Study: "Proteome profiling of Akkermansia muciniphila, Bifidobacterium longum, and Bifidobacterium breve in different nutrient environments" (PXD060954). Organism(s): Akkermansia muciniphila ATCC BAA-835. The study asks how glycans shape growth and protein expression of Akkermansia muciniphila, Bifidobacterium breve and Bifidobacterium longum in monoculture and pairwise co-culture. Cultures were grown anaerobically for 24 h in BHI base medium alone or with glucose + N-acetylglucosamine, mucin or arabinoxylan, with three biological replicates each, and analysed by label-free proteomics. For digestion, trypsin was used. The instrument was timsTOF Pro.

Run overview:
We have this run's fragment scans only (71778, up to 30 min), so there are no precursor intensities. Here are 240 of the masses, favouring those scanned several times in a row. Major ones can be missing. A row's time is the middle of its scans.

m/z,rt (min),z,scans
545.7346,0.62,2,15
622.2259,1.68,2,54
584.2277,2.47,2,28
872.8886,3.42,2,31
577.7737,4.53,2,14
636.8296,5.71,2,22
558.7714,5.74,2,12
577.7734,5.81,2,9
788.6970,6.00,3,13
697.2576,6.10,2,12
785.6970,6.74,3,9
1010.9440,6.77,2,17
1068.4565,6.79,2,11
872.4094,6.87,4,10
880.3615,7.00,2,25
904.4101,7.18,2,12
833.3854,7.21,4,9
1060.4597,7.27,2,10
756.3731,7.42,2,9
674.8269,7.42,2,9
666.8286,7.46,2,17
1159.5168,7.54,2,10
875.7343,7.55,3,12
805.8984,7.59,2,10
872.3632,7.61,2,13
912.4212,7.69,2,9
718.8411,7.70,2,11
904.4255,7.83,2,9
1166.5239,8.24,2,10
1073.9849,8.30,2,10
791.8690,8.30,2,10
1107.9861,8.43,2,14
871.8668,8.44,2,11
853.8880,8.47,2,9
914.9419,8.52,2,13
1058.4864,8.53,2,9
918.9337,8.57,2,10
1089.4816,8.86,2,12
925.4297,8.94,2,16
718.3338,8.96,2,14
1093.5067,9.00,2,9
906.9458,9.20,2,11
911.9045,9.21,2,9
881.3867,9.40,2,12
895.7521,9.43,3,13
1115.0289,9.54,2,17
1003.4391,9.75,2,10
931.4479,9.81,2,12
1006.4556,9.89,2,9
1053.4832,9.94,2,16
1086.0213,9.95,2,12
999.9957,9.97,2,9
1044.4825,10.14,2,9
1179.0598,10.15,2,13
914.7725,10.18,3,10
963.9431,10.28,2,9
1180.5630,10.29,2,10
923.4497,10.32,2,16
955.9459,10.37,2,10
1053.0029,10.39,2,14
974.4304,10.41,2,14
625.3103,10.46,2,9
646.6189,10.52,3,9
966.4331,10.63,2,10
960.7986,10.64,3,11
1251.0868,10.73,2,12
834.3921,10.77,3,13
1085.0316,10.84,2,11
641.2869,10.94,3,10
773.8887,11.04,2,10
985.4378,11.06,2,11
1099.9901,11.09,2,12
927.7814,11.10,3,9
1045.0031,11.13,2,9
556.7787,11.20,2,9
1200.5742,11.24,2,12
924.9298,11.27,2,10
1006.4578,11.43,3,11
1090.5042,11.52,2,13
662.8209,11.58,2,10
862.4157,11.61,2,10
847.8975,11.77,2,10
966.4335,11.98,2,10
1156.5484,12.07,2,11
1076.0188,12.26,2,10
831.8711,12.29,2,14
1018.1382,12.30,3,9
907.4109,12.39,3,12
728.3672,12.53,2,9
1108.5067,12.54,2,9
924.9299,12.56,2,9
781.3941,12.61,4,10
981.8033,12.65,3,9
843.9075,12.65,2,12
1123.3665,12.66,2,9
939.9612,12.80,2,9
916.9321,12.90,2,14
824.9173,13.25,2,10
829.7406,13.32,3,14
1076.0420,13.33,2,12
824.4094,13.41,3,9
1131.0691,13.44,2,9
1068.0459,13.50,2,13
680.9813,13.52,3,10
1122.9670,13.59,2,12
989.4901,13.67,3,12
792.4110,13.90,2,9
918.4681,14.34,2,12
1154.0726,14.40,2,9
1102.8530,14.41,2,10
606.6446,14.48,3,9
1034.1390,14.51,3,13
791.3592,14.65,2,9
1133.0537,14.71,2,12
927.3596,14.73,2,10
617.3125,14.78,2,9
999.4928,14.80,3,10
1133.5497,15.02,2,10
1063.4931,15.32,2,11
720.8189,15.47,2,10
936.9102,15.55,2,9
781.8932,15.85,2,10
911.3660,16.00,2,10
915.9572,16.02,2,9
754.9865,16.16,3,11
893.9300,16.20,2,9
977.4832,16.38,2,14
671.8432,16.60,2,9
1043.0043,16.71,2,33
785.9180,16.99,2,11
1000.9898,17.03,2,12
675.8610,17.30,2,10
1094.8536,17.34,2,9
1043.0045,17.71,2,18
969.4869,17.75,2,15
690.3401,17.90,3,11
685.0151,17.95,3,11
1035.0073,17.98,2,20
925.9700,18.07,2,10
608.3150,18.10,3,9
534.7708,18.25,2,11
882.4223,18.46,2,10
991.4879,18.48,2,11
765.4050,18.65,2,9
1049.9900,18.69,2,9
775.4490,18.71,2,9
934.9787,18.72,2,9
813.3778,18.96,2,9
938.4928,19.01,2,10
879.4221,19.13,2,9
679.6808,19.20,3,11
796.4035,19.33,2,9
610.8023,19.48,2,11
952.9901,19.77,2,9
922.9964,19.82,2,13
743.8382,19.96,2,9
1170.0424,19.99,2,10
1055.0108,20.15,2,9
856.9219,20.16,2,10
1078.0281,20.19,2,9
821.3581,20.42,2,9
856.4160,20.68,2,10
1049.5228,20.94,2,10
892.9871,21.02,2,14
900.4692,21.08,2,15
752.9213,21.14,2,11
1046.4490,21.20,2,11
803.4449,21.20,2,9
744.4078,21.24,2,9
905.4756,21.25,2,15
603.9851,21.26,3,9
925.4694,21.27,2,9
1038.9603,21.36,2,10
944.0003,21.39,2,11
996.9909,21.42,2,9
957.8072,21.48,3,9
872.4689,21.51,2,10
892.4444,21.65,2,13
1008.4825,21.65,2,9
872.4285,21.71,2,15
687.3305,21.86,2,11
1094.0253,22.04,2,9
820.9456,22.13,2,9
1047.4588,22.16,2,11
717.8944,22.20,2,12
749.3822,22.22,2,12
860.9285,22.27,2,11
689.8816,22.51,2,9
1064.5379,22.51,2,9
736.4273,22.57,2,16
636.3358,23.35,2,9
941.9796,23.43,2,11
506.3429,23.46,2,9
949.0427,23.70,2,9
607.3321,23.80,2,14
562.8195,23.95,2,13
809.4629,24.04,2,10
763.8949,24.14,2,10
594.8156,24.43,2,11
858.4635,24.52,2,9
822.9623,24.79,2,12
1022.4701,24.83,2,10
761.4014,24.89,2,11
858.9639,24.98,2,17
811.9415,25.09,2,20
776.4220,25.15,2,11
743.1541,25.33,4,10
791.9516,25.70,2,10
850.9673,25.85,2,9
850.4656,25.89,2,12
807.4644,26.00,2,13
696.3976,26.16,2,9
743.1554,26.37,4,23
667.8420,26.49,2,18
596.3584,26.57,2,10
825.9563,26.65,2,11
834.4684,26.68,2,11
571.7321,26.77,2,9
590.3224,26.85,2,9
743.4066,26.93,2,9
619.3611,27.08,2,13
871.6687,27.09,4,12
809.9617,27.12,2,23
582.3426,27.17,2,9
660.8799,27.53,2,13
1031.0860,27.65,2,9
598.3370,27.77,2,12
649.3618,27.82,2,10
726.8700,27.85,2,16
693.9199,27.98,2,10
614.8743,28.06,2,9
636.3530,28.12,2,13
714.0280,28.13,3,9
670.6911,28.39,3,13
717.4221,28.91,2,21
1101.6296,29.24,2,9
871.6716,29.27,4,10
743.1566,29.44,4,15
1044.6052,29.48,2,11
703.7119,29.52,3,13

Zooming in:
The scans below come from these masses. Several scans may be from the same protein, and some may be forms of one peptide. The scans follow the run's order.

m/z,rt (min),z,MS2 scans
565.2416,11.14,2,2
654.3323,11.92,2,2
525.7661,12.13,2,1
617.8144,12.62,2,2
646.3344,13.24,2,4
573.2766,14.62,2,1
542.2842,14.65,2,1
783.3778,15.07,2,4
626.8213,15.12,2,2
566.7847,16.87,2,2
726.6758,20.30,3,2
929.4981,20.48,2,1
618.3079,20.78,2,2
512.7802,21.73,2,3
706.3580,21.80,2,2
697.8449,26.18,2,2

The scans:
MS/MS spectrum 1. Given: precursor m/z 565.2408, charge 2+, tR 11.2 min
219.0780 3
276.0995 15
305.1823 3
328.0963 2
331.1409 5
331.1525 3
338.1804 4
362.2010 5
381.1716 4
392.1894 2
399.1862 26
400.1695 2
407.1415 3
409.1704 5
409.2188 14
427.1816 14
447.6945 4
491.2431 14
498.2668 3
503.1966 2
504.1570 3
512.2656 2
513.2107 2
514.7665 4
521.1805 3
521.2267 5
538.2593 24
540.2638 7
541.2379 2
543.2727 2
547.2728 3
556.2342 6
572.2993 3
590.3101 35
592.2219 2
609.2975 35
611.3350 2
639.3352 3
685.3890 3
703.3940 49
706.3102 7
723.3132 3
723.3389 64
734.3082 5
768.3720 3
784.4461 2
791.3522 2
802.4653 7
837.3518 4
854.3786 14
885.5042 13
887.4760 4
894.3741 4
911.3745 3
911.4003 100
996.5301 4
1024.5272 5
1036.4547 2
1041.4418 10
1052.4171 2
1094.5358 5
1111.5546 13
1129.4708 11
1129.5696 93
Marked peaks:
b2+: 219.08
b3+: 276.10
y2+: 338.18
y3-NH3+: 392.19
b4+: 407.14
y3+: 409.22
y8-NH3++: 447.69
b5-NH3+: 504.16
y9-NH3++: 513.21
b5+: 521.18
y4-NH3+: 521.23
y4+: 538.26
prec-H2O++: 556.23
b6+: 592.22
y5+: 609.30
y6-NH3+: 706.31
y6+: 723.34
y7-NH3+: 837.35
y7+: 854.38
y8-NH3+: 894.37
y8+: 911.40
prec+: 1129.47
Call: SMGMNAEAYR
Estimated probability: 0.99
Other possibilities: n/a
Source protein: Asparagine--tRNA ligase (asnS, B2UPZ1)

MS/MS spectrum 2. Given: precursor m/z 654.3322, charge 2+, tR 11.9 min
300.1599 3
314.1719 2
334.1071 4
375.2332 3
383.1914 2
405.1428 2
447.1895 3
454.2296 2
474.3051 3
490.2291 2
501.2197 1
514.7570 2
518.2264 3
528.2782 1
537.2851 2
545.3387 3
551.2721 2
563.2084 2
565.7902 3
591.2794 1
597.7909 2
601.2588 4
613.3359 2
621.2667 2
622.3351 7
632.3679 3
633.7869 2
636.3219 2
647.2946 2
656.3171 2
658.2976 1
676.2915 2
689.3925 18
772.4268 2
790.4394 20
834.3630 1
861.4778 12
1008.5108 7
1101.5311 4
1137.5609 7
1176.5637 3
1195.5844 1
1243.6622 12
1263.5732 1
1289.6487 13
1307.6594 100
Marked peaks:
int(GEM(+15.99)): 334.11
y3+: 375.23
b4-CH4SO+: 383.19
int(GEM(+15.99)A): 405.14
b4+: 447.19
b5-CH4SO+: 454.23
y4+: 474.31
a5+: 490.23
b5+: 518.23
y5+: 545.34
y12-CH4SO++: 565.79
y12++: 597.79
b6-H2O+: 601.26
prec-CH4SO++: 622.34
y6+: 632.37
b7+: 676.29
y7+: 689.39
y8-H2O+: 772.43
y8+: 790.44
b9+: 834.36
y9+: 861.48
y10+: 1008.51
y11+: 1137.56
y12-H2O+: 1176.56
prec+: 1307.66
Call: IGEM(+15.99)ATGSAVSIR
Estimated probability: 0.99
Other possibilities: n/a
Source protein: Asparagine--tRNA ligase (asnS, B2UPZ1)

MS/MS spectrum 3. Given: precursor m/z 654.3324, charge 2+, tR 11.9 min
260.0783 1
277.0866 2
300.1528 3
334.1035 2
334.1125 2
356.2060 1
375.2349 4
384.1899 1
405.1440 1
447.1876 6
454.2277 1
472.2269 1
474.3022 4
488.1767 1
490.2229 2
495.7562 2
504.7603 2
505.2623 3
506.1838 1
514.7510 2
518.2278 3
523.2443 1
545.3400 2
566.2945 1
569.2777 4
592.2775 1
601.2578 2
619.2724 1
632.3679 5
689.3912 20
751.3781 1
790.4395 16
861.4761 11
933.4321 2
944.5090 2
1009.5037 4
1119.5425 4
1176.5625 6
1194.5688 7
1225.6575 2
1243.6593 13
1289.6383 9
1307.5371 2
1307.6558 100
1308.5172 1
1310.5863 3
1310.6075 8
The same precursor as scan 2 and at about the same time. Shared peaks include that scan's b5+, y3+, y4+, y5+, y6+, y7+, y8+ and y9+.
Marked peaks:
b3+: 300.15
int(GEM(+15.99)): 334.10
y3+: 375.23
int(GEM(+15.99)A): 405.14
b4+: 447.19
b5-CH4SO+: 454.23
y4+: 474.30
y10-H2O++: 495.76
y10++: 504.76
b5+: 518.23
y5+: 545.34
y11++: 569.28
b6-H2O+: 601.26
b6+: 619.27
y6+: 632.37
y7+: 689.39
y8+: 790.44
y9+: 861.48
b10+: 933.43
y10-CH4SO+: 944.51
y11-H2O+: 1119.54
y12-H2O+: 1176.56
y12+: 1194.57
prec+: 1307.66
Call: IGEM(+15.99)ATGSAVSIR
Estimated probability: 0.99
Other possibilities: n/a
Source protein: Asparagine--tRNA ligase (asnS, B2UPZ1)

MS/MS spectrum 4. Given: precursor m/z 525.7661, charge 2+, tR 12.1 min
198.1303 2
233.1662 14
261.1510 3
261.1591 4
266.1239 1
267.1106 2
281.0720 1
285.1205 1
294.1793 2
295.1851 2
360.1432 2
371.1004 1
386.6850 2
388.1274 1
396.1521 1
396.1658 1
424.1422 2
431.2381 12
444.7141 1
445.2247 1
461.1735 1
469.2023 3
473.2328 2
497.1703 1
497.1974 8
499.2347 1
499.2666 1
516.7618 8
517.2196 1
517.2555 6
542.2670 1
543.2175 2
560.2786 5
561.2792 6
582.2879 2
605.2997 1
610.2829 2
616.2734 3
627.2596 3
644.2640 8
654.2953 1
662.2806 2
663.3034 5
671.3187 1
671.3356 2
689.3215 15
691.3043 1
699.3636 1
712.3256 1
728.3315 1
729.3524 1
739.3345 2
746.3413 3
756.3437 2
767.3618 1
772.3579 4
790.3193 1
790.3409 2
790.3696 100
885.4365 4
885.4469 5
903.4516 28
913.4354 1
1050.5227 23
Marked peaks:
a2+: 233.17
b2+: 261.16
y2+: 294.18
y6-H2O++: 386.69
int(EEH): 396.15
y3+: 431.24
b4-H2O+: 473.23
int(TEEH): 497.20
prec-H2O++: 516.76
prec-NH3++: 517.26
y4-H2O+: 542.27
int(EEHF): 543.22
y4+: 560.28
y5+: 689.32
b6-H2O+: 739.33
y6-H2O+: 772.36
y6+: 790.37
y7-H2O+: 885.45
y7+: 903.45
prec+: 1050.52
Call: FLTEEHFK
Estimated probability: 0.99
Other possibilities: n/a
Source protein: Asparagine--tRNA ligase (asnS, B2UPZ1)

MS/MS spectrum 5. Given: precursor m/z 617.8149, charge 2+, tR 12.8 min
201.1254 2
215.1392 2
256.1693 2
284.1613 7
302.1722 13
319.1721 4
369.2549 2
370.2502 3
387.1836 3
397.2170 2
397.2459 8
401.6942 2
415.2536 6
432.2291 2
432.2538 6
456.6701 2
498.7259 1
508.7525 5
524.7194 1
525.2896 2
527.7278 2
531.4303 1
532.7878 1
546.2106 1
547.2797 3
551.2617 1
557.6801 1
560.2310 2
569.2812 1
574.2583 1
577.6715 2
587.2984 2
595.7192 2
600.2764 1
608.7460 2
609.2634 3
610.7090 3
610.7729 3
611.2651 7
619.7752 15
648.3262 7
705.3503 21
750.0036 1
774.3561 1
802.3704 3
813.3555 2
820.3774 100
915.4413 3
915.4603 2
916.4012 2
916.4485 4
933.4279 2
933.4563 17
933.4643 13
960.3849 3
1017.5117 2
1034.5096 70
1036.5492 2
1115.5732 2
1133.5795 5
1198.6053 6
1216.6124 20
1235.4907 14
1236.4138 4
Marked peaks:
b2+: 201.13
int(TL): 215.14
b3-H2O+: 284.16
b3+: 302.17
b4-H2O+: 397.25
b4+: 415.25
y10-H2O++: 508.75
y7+: 705.35
y8-H2O+: 802.37
y8+: 820.38
y9-H2O+: 915.46
y9+: 933.46
y10+: 1034.51
Call: VTTLDVGDATSR
Estimated probability: 0.85
Other possibilities: n/a
Source protein: Asparagine--tRNA ligase (asnS, B2UPZ1)

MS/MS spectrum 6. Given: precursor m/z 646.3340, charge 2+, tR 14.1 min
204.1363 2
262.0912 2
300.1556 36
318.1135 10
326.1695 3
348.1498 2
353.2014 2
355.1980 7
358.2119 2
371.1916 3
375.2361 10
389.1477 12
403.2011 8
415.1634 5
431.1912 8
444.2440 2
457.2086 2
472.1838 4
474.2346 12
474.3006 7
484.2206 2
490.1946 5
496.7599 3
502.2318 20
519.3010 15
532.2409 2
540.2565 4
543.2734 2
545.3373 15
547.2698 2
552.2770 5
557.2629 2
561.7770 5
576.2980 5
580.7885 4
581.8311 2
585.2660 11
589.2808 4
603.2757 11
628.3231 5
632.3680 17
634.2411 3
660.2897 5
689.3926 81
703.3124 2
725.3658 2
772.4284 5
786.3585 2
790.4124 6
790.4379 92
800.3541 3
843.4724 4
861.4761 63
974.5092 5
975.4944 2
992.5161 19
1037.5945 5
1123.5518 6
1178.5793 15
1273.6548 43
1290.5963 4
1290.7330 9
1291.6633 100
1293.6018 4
Relative to scan 2, the neutral mass is about 16.00 Da lighter. Recurring here: scan 2's y3+, y4+, y5+, y6+, y7+, y8+ and y9+. Shifted by that mass: that scan's b4+ to 431.19, b5+ to 502.23, b7+ to 660.29, y10+ to 992.52.
Marked peaks:
b3+: 300.16
y3-NH3+: 358.21
y3+: 375.24
int(GEMA): 389.15
a4+: 403.20
b4+: 431.19
a5+: 474.23
y4+: 474.30
b5-H2O+: 484.22
y10++: 496.76
b5+: 502.23
y5+: 545.34
y11-H2O++: 552.28
y12-H2O++: 580.79
b6-H2O+: 585.27
b6+: 603.28
y6+: 632.37
b7+: 660.29
y7+: 689.39
y8-H2O+: 772.43
y8+: 790.44
b9-H2O+: 800.35
y9-H2O+: 843.47
y9+: 861.48
y10-H2O+: 974.51
y10-NH3+: 975.49
y10+: 992.52
y12+: 1178.58
prec+: 1291.66
Call: IGEMATGSAVSIR
Estimated probability: 0.99
Other possibilities: n/a
Source protein: Asparagine--tRNA ligase (asnS, B2UPZ1)

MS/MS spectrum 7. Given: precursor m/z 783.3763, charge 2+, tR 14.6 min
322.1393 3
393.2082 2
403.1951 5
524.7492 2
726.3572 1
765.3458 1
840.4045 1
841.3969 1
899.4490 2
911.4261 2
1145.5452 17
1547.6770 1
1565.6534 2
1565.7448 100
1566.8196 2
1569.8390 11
Marked peaks:
b3+: 322.14
b4-H2O+: 403.20
y10++: 524.75
b7+: 726.36
y8+: 840.40
y9+: 911.43
y11+: 1145.55
prec+: 1565.74
Call: YGTVPHAGFGAGFER
Estimated probability: 0.90
Other possibilities: n/a
Source protein: Asparagine--tRNA ligase (asnS, B2UPZ1)

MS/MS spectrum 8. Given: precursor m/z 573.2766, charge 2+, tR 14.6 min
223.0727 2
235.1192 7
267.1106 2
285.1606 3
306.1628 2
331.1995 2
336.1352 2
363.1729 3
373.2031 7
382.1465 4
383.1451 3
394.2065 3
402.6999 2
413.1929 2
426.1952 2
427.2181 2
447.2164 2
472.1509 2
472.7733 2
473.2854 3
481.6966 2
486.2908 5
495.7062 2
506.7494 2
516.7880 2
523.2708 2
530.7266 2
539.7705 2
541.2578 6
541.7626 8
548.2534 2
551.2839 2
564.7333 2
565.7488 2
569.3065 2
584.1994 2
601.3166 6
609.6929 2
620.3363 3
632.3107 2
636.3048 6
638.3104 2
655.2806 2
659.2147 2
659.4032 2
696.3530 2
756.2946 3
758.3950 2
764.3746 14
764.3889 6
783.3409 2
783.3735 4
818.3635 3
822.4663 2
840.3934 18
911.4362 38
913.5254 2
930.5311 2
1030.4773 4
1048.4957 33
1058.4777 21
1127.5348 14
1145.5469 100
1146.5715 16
Marked peaks:
b2+: 235.12
b4+: 363.17
int(HAGF): 413.19
y9-H2O++: 447.22
y6+: 636.30
b7+: 638.31
y7+: 783.37
y8+: 840.39
y9+: 911.44
y10-H2O+: 1030.48
y10+: 1048.50
prec+: 1145.55
Call: PHAGFGAGFER
Estimated probability: 0.99
Other possibilities: n/a
Source protein: Asparagine--tRNA ligase (asnS, B2UPZ1)

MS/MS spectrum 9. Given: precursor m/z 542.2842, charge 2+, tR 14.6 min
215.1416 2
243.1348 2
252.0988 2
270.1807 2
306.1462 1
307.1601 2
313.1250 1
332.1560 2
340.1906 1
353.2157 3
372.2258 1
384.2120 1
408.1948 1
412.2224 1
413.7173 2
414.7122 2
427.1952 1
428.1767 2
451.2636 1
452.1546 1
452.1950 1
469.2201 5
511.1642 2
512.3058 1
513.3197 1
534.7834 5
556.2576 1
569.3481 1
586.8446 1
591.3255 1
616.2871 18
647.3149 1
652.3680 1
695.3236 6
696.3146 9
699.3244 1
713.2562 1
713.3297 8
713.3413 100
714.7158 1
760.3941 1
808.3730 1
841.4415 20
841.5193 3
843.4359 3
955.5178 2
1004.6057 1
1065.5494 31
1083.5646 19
Marked peaks:
a2+: 215.14
b2+: 243.13
b3-H2O+: 353.22
y3-NH3+: 452.20
y3+: 469.22
y4+: 616.29
y5-NH3+: 696.31
y5+: 713.34
b6-H2O+: 760.39
y6+: 841.44
prec+: 1083.56
Call: EIKPFYMR
Estimated probability: 0.99
Other possibilities: n/a
Source protein: Asparagine--tRNA ligase (asnS, B2UPZ1)

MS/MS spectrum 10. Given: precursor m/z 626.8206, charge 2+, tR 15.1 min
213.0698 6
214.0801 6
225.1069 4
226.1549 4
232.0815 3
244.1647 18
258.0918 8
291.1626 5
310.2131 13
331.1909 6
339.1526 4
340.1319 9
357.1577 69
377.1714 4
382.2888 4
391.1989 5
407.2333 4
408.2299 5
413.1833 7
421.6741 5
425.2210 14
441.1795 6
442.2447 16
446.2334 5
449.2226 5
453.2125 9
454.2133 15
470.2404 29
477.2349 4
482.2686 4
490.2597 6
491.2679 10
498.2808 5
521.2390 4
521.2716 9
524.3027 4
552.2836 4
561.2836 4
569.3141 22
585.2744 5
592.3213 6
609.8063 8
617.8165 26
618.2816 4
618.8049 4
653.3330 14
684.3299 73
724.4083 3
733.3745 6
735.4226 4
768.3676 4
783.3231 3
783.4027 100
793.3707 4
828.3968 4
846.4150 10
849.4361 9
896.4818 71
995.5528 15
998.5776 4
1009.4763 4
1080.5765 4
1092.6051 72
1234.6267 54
Marked peaks:
y2-H2O+: 226.15
y2+: 244.16
b2+: 258.09
int(PVI): 310.21
b3-H2O+: 339.15
b3+: 357.16
y3+: 407.23
a4+: 442.24
b4+: 470.24
y8++: 498.28
y4+: 521.27
b5+: 569.31
prec-H2O++: 617.82
y5+: 684.33
y6+: 783.40
b7-H2O+: 828.40
b7+: 846.42
y7+: 896.48
y8+: 995.55
b8+: 1009.48
y9+: 1092.61
Call: C(+57.02)PVIVYNYPK
Estimated probability: 0.99
Other possibilities: n/a
Source protein: Asparagine--tRNA ligase (asnS, B2UPZ1)

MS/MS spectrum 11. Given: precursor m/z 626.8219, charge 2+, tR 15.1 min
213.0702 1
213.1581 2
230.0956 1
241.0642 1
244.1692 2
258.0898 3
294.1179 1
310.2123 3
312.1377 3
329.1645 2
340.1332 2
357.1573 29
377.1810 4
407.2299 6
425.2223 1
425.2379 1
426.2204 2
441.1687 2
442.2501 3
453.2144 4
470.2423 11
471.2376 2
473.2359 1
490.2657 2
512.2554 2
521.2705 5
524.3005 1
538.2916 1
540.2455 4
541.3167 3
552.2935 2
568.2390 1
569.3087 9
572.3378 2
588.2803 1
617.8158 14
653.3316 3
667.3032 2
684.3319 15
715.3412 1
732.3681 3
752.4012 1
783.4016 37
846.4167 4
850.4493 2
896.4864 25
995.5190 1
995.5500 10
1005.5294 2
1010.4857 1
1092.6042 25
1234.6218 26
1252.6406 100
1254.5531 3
The same precursor as scan 10 and at about the same time. Shared peaks include scan 10's b7+, y3+, y4+, y5+, y6+, y7+, y8+ and y9+.
Marked peaks:
int(VI): 213.16
a2+: 230.10
b2+: 258.09
int(PVI): 310.21
a3+: 329.16
b3+: 357.16
int(VYN): 377.18
y3+: 407.23
a4+: 442.25
b4+: 470.24
int(IVYN): 490.27
y4+: 521.27
y9-NH3++: 538.29
int(VYNY): 540.25
a5+: 541.32
b5+: 569.31
prec-H2O++: 617.82
y5-NH3+: 667.30
y5+: 684.33
b6+: 732.37
y6+: 783.40
b7+: 846.42
y7+: 896.49
y8+: 995.55
y9+: 1092.60
prec+: 1252.64
Call: C(+57.02)PVIVYNYPK
Estimated probability: 0.99
Other possibilities: n/a
Source protein: Asparagine--tRNA ligase (asnS, B2UPZ1)

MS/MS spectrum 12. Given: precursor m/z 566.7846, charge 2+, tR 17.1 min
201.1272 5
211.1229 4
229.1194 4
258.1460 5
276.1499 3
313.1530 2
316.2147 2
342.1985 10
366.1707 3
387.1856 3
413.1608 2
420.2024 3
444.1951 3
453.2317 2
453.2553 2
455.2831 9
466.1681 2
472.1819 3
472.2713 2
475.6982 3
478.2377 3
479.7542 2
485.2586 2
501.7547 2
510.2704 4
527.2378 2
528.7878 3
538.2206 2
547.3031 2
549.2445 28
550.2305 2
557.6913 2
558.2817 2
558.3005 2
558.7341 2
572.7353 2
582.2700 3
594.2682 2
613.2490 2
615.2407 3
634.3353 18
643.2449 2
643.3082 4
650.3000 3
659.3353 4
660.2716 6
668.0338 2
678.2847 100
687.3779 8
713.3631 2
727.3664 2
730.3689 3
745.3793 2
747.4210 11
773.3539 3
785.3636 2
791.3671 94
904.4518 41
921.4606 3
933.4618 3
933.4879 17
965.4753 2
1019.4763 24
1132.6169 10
Marked peaks:
a2+: 201.13
b2+: 229.12
b3+: 342.20
y6-H2O++: 387.19
y3+: 420.20
b4+: 455.28
int(ILEE): 485.26
y4+: 549.24
prec-NH3++: 558.28
y5-H2O+: 660.27
y5+: 678.28
b6+: 713.36
y6-H2O+: 773.35
y6+: 791.37
y7+: 904.45
y8+: 1019.48
Call: LDILEENMR
Estimated probability: 0.99
Other possibilities: n/a
Source protein: Asparagine--tRNA ligase (asnS, B2UPZ1)

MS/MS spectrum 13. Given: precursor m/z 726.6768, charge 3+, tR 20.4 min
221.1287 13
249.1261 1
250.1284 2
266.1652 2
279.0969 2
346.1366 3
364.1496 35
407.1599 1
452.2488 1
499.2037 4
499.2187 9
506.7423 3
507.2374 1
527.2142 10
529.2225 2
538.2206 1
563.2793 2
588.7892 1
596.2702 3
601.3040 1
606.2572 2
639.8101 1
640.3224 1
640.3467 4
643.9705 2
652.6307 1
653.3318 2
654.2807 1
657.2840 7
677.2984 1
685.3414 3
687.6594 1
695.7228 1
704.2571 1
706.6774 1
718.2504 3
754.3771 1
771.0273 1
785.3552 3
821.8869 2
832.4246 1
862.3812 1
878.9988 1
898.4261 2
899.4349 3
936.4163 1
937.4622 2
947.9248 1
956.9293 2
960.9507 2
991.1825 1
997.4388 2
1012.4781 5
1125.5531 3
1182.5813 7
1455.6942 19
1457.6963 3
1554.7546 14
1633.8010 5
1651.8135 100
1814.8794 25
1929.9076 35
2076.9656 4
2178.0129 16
Marked peaks:
a2+: 221.13
b2+: 249.13
int(DY): 279.10
b3-H2O+: 346.14
b3+: 364.15
a4+: 499.22
y8++: 506.74
b4+: 527.21
y9++: 563.28
b5-H2O+: 606.26
int(PVSWGI): 640.35
y16+++: 643.97
y5+: 657.28
y6+: 785.36
y7+: 898.43
y15-NH3++: 899.43
y16-NH3++: 956.93
y8+: 1012.48
y9+: 1125.55
y10+: 1182.58
y12+: 1455.69
y13+: 1554.75
y14-H2O+: 1633.80
y14+: 1651.81
y15+: 1814.88
y16+: 1929.91
y17+: 2076.97
prec+: 2178.01
Call: TFDYPVSWGINLQSEHER
Estimated probability: 0.99
Other possibilities: n/a
Source protein: Asparagine--tRNA ligase (asnS, B2UPZ1)

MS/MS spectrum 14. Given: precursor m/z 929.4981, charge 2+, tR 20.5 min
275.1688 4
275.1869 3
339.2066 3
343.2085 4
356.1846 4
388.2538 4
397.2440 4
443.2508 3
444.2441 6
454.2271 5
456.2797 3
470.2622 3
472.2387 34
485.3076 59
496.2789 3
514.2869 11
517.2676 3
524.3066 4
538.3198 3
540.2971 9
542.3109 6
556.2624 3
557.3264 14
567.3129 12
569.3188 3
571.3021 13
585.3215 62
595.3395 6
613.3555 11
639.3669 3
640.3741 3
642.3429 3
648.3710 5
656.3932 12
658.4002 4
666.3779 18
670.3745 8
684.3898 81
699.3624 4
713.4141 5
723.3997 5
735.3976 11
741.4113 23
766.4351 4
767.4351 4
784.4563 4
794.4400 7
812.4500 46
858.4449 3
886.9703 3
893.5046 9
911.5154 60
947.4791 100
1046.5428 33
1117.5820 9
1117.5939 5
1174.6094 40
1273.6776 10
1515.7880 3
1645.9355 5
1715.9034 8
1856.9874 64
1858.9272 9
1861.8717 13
Marked peaks:
y2+: 275.17
y3+: 388.25
int(SLEL): 443.25
a5+: 444.24
b5-H2O+: 454.23
b5+: 472.24
y4+: 485.31
a6+: 557.33
b6-H2O+: 567.31
b6+: 585.32
y5+: 648.37
a7+: 656.39
b7-H2O+: 666.38
b7+: 684.39
a8+: 713.41
b8-H2O+: 723.40
y6+: 735.40
b8+: 741.41
a9+: 784.46
b9-H2O+: 794.44
b9+: 812.45
b10-H2O+: 893.50
b10+: 911.52
y8+: 947.48
y9+: 1046.54
y10+: 1117.59
y11+: 1174.61
y12+: 1273.68
y14+: 1515.79
y16+: 1715.90
Call: AASLELVGAVPDSYPLQK
Estimated probability: 0.99
Other possibilities: n/a
Source protein: Asparagine--tRNA ligase (asnS, B2UPZ1)

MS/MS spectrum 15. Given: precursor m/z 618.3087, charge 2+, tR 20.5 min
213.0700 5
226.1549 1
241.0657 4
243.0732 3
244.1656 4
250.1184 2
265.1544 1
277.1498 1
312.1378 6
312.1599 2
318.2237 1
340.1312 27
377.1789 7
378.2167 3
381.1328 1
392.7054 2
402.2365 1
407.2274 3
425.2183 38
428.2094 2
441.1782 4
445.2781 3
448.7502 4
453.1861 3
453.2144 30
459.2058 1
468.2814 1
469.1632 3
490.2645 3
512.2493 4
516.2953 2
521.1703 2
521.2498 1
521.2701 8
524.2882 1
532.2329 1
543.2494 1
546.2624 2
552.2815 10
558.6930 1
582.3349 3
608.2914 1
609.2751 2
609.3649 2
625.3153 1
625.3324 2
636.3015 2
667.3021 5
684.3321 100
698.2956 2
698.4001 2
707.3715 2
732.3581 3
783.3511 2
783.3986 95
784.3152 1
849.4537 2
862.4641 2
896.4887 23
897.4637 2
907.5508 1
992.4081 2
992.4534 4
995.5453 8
Compared with scan 10, this peptide measures about 17.02 Da lighter. Recurring here: scan 10's y2+, y3+, y4+, y5+, y6+, y7+ and y8+. Moved by the same mass: that scan's b2+ to 241.07, b3+ to 340.13, b4+ to 453.21, b5+ to 552.28, b8+ to 992.45.
Marked peaks:
a2+: 213.07
y2-H2O+: 226.15
b2+: 241.07
y2+: 244.17
a3+: 312.14
b3+: 340.13
int(VYN): 377.18
y3+: 407.23
a4+: 425.22
int(YNY): 441.18
y7++: 448.75
b4+: 453.21
int(IVYN): 490.26
y4+: 521.27
a5+: 524.29
b5+: 552.28
y5-NH3+: 667.30
y5+: 684.33
y6+: 783.40
y7+: 896.49
b8+: 992.45
y8+: 995.55
Call: C(+39.99)PVIVYNYPK
Estimated probability: 0.75
Other possibilities: n/a
Source protein: Asparagine--tRNA ligase (asnS, B2UPZ1), if the peptide is right

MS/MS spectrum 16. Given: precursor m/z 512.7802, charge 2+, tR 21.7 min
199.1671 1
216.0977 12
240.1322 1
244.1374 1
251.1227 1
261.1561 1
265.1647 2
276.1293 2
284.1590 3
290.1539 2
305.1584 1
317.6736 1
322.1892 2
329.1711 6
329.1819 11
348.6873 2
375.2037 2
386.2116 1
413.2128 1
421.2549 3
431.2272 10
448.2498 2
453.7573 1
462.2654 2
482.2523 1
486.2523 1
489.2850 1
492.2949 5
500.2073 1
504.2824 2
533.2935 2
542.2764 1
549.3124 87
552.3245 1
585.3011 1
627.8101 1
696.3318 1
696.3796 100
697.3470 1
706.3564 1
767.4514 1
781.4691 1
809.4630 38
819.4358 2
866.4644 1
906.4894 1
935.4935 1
Marked peaks:
b2+: 216.10
y2-NH3+: 305.16
y2+: 322.19
b3+: 329.18
int(NLF): 375.20
y3+: 421.25
y8++: 462.27
y4+: 492.29
y5+: 549.31
y6+: 696.38
y7+: 809.46
y8-NH3+: 906.49
Call: TNLFGAVFR
Estimated probability: 0.99
Other possibilities: n/a
Source protein: Asparagine--tRNA ligase (asnS, B2UPZ1)

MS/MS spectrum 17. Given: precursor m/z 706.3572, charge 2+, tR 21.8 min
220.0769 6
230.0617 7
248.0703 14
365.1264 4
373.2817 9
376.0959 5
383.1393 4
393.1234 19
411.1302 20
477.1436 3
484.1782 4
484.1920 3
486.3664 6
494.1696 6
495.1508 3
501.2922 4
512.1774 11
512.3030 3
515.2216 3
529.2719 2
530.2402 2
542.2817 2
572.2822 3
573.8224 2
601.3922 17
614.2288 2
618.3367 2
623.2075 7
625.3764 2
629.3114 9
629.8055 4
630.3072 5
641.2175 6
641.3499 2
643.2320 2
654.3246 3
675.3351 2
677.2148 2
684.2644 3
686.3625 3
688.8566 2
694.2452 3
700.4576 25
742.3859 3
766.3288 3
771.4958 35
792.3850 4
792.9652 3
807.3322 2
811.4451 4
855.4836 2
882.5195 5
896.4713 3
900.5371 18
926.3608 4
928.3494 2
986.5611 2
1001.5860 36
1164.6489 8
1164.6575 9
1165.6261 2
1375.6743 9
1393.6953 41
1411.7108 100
Marked peaks:
a2+: 220.08
b2-H2O+: 230.06
b2+: 248.07
y3+: 373.28
a3+: 383.14
b3-H2O+: 393.12
b3+: 411.13
y4+: 486.37
b4-H2O+: 494.17
y9++: 501.29
b4+: 512.18
y10-H2O++: 573.82
y5+: 601.39
b5-H2O+: 623.21
b5+: 641.22
b6-H2O+: 694.25
y6+: 700.46
y7+: 771.50
y8-H2O+: 882.52
y8+: 900.54
b8+: 926.36
y9+: 1001.59
y10+: 1164.65
prec+: 1411.71
Call: C(+57.02)SYTEAVDILLK
Estimated probability: 0.99
Other possibilities: n/a
Source protein: Asparagine--tRNA ligase (asnS, B2UPZ1)

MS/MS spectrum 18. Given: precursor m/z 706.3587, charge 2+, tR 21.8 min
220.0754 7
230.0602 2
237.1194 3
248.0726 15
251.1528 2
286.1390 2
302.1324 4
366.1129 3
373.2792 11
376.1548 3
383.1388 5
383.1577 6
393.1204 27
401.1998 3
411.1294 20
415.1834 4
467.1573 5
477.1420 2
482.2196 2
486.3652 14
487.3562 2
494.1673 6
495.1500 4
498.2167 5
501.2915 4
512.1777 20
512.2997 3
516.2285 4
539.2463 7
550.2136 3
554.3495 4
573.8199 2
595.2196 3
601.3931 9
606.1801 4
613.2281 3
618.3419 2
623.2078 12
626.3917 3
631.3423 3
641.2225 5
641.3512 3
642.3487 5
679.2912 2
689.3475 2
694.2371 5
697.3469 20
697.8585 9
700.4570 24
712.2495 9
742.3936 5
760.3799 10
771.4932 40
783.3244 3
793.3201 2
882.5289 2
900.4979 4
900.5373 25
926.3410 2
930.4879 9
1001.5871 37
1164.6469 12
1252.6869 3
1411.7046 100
Same precursor as scan 17 and at about the same time. Recurring here: that scan's y4+, y5+, y6+, y7+, y8+, y9+, y9++ and y10+.
Marked peaks:
a2+: 220.08
b2-H2O+: 230.06
b2+: 248.07
int(AVD): 286.14
int(TEA): 302.13
y3+: 373.28
a3+: 383.14
b3-H2O+: 393.12
int(TEAV): 401.20
b3+: 411.13
int(EAVD): 415.18
y4+: 486.37
b4-H2O+: 494.17
y9++: 501.29
b4+: 512.18
y10-H2O++: 573.82
y5+: 601.39
a5+: 613.23
b5-H2O+: 623.21
b5+: 641.22
b6-H2O+: 694.24
prec-H2O++: 697.35
prec-NH3++: 697.86
y6+: 700.46
b6+: 712.25
y7+: 771.49
b7-H2O+: 793.32
y8-H2O+: 882.53
y8+: 900.54
b8+: 926.34
y9+: 1001.59
y10+: 1164.65
prec+: 1411.70
Call: C(+57.02)SYTEAVDILLK
Estimated probability: 0.99
Other possibilities: n/a
Source protein: Asparagine--tRNA ligase (asnS, B2UPZ1)

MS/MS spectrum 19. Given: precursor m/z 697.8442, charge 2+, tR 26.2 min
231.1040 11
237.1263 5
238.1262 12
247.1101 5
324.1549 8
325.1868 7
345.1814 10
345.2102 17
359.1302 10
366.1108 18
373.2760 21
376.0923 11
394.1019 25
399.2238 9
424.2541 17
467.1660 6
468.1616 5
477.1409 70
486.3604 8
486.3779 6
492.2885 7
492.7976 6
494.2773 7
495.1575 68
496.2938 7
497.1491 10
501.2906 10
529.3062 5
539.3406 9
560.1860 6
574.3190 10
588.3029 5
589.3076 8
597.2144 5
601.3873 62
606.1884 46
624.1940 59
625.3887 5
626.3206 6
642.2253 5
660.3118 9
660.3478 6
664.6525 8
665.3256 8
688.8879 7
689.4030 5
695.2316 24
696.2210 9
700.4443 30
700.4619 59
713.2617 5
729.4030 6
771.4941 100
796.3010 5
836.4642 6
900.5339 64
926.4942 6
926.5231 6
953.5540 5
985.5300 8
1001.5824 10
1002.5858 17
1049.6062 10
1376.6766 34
Compared with scan 17, this peptide measures about 17.03 Da lighter. Recurring here: that scan's y3+, y4+, y5+, y6+, y7+, y8+, y9+ and y9++. Shifted by that mass: that scan's b3+ to 394.10, b4+ to 495.16, b5+ to 624.19.
Marked peaks:
a3+: 366.11
y3+: 373.28
b3-H2O+: 376.09
b3+: 394.10
int(AVDI): 399.22
b4-H2O+: 477.14
y4+: 486.36
y9-H2O++: 492.29
b4+: 495.16
y9++: 501.29
y10-NH3++: 574.32
y5+: 601.39
b5-H2O+: 606.19
b5+: 624.19
b6+: 695.23
y6+: 700.46
y7+: 771.49
y8+: 900.53
y9+: 1001.58
Call: C(+39.99)SYTEAVDILLK
Estimated probability: 0.70
Other possibilities: n/a
Source protein: Asparagine--tRNA ligase (asnS, B2UPZ1), if the peptide is right

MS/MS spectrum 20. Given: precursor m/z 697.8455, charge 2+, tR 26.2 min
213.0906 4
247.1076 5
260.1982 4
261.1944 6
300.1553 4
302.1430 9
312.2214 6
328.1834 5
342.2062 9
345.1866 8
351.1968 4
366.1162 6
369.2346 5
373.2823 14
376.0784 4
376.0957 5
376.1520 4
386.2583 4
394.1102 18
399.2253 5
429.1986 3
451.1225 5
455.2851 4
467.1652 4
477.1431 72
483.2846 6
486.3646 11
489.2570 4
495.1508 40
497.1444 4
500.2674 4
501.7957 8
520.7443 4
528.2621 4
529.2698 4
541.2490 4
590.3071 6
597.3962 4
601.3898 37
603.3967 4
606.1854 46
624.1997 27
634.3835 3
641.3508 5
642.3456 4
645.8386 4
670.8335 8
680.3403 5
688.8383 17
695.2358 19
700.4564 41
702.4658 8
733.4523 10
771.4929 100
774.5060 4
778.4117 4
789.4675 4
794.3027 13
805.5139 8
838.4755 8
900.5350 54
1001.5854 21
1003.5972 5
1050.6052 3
Compared with scan 17, the neutral mass is about 17.02 Da lighter. Shared peaks include that scan's y3+, y4+, y5+, y6+, y7+, y8+ and y9+. Moved by the same mass: that scan's b3+ to 394.11, b4+ to 495.15, b5+ to 624.20.
Marked peaks:
y2+: 260.20
int(EAV): 300.16
a3+: 366.12
y3+: 373.28
b3-H2O+: 376.10
y7++: 386.26
b3+: 394.11
int(AVDI): 399.23
int(DILL): 455.29
b4-H2O+: 477.14
y4+: 486.36
b4+: 495.15
y5+: 601.39
b5-H2O+: 606.19
b5+: 624.20
prec-H2O++: 688.84
b6+: 695.24
y6+: 700.46
y7+: 771.49
b7+: 794.30
y8+: 900.54
y9+: 1001.59
Call: C(+39.99)SYTEAVDILLK
Estimated probability: 0.70
Other possibilities: n/a
Source protein: Asparagine--tRNA ligase (asnS, B2UPZ1), if the peptide is right

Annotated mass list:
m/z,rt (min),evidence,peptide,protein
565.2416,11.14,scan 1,SMGMNAEAYR,asnS
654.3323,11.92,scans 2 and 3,IGEM(+15.99)ATGSAVSIR,asnS
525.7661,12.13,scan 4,FLTEEHFK,asnS
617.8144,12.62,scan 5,VTTLDVGDATSR,asnS
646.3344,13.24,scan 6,IGEMATGSAVSIR,asnS
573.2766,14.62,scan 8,PHAGFGAGFER,asnS
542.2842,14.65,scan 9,EIKPFYMR,asnS
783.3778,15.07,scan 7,YGTVPHAGFGAGFER,asnS
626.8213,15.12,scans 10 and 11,C(+57.02)PVIVYNYPK,asnS
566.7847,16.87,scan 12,LDILEENMR,asnS
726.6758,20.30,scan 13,TFDYPVSWGINLQSEHER,asnS
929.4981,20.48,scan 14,AASLELVGAVPDSYPLQK,asnS
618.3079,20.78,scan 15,C(+39.99)PVIVYNYPK (uncertain),"asnS, if the peptide is right"
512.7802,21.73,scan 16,TNLFGAVFR,asnS
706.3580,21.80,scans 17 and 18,C(+57.02)SYTEAVDILLK,asnS
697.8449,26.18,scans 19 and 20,C(+39.99)SYTEAVDILLK (uncertain),"asnS, if the peptide is right"

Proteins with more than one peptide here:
- Scans 1, 2, 3, 4, 5, 6, 7, 8, 9, 10, 11, 12, 13, 14, 16, 17 and 18: 13 peptides of Asparagine--tRNA ligase (asnS, B2UPZ1). These scans cover residues 63-75, 91-108, 126-134, 174-185, 301-312, 316-359, 390-408 and 416-430 of its 456 residues. Scans 15, 19 and 20 may belong here too.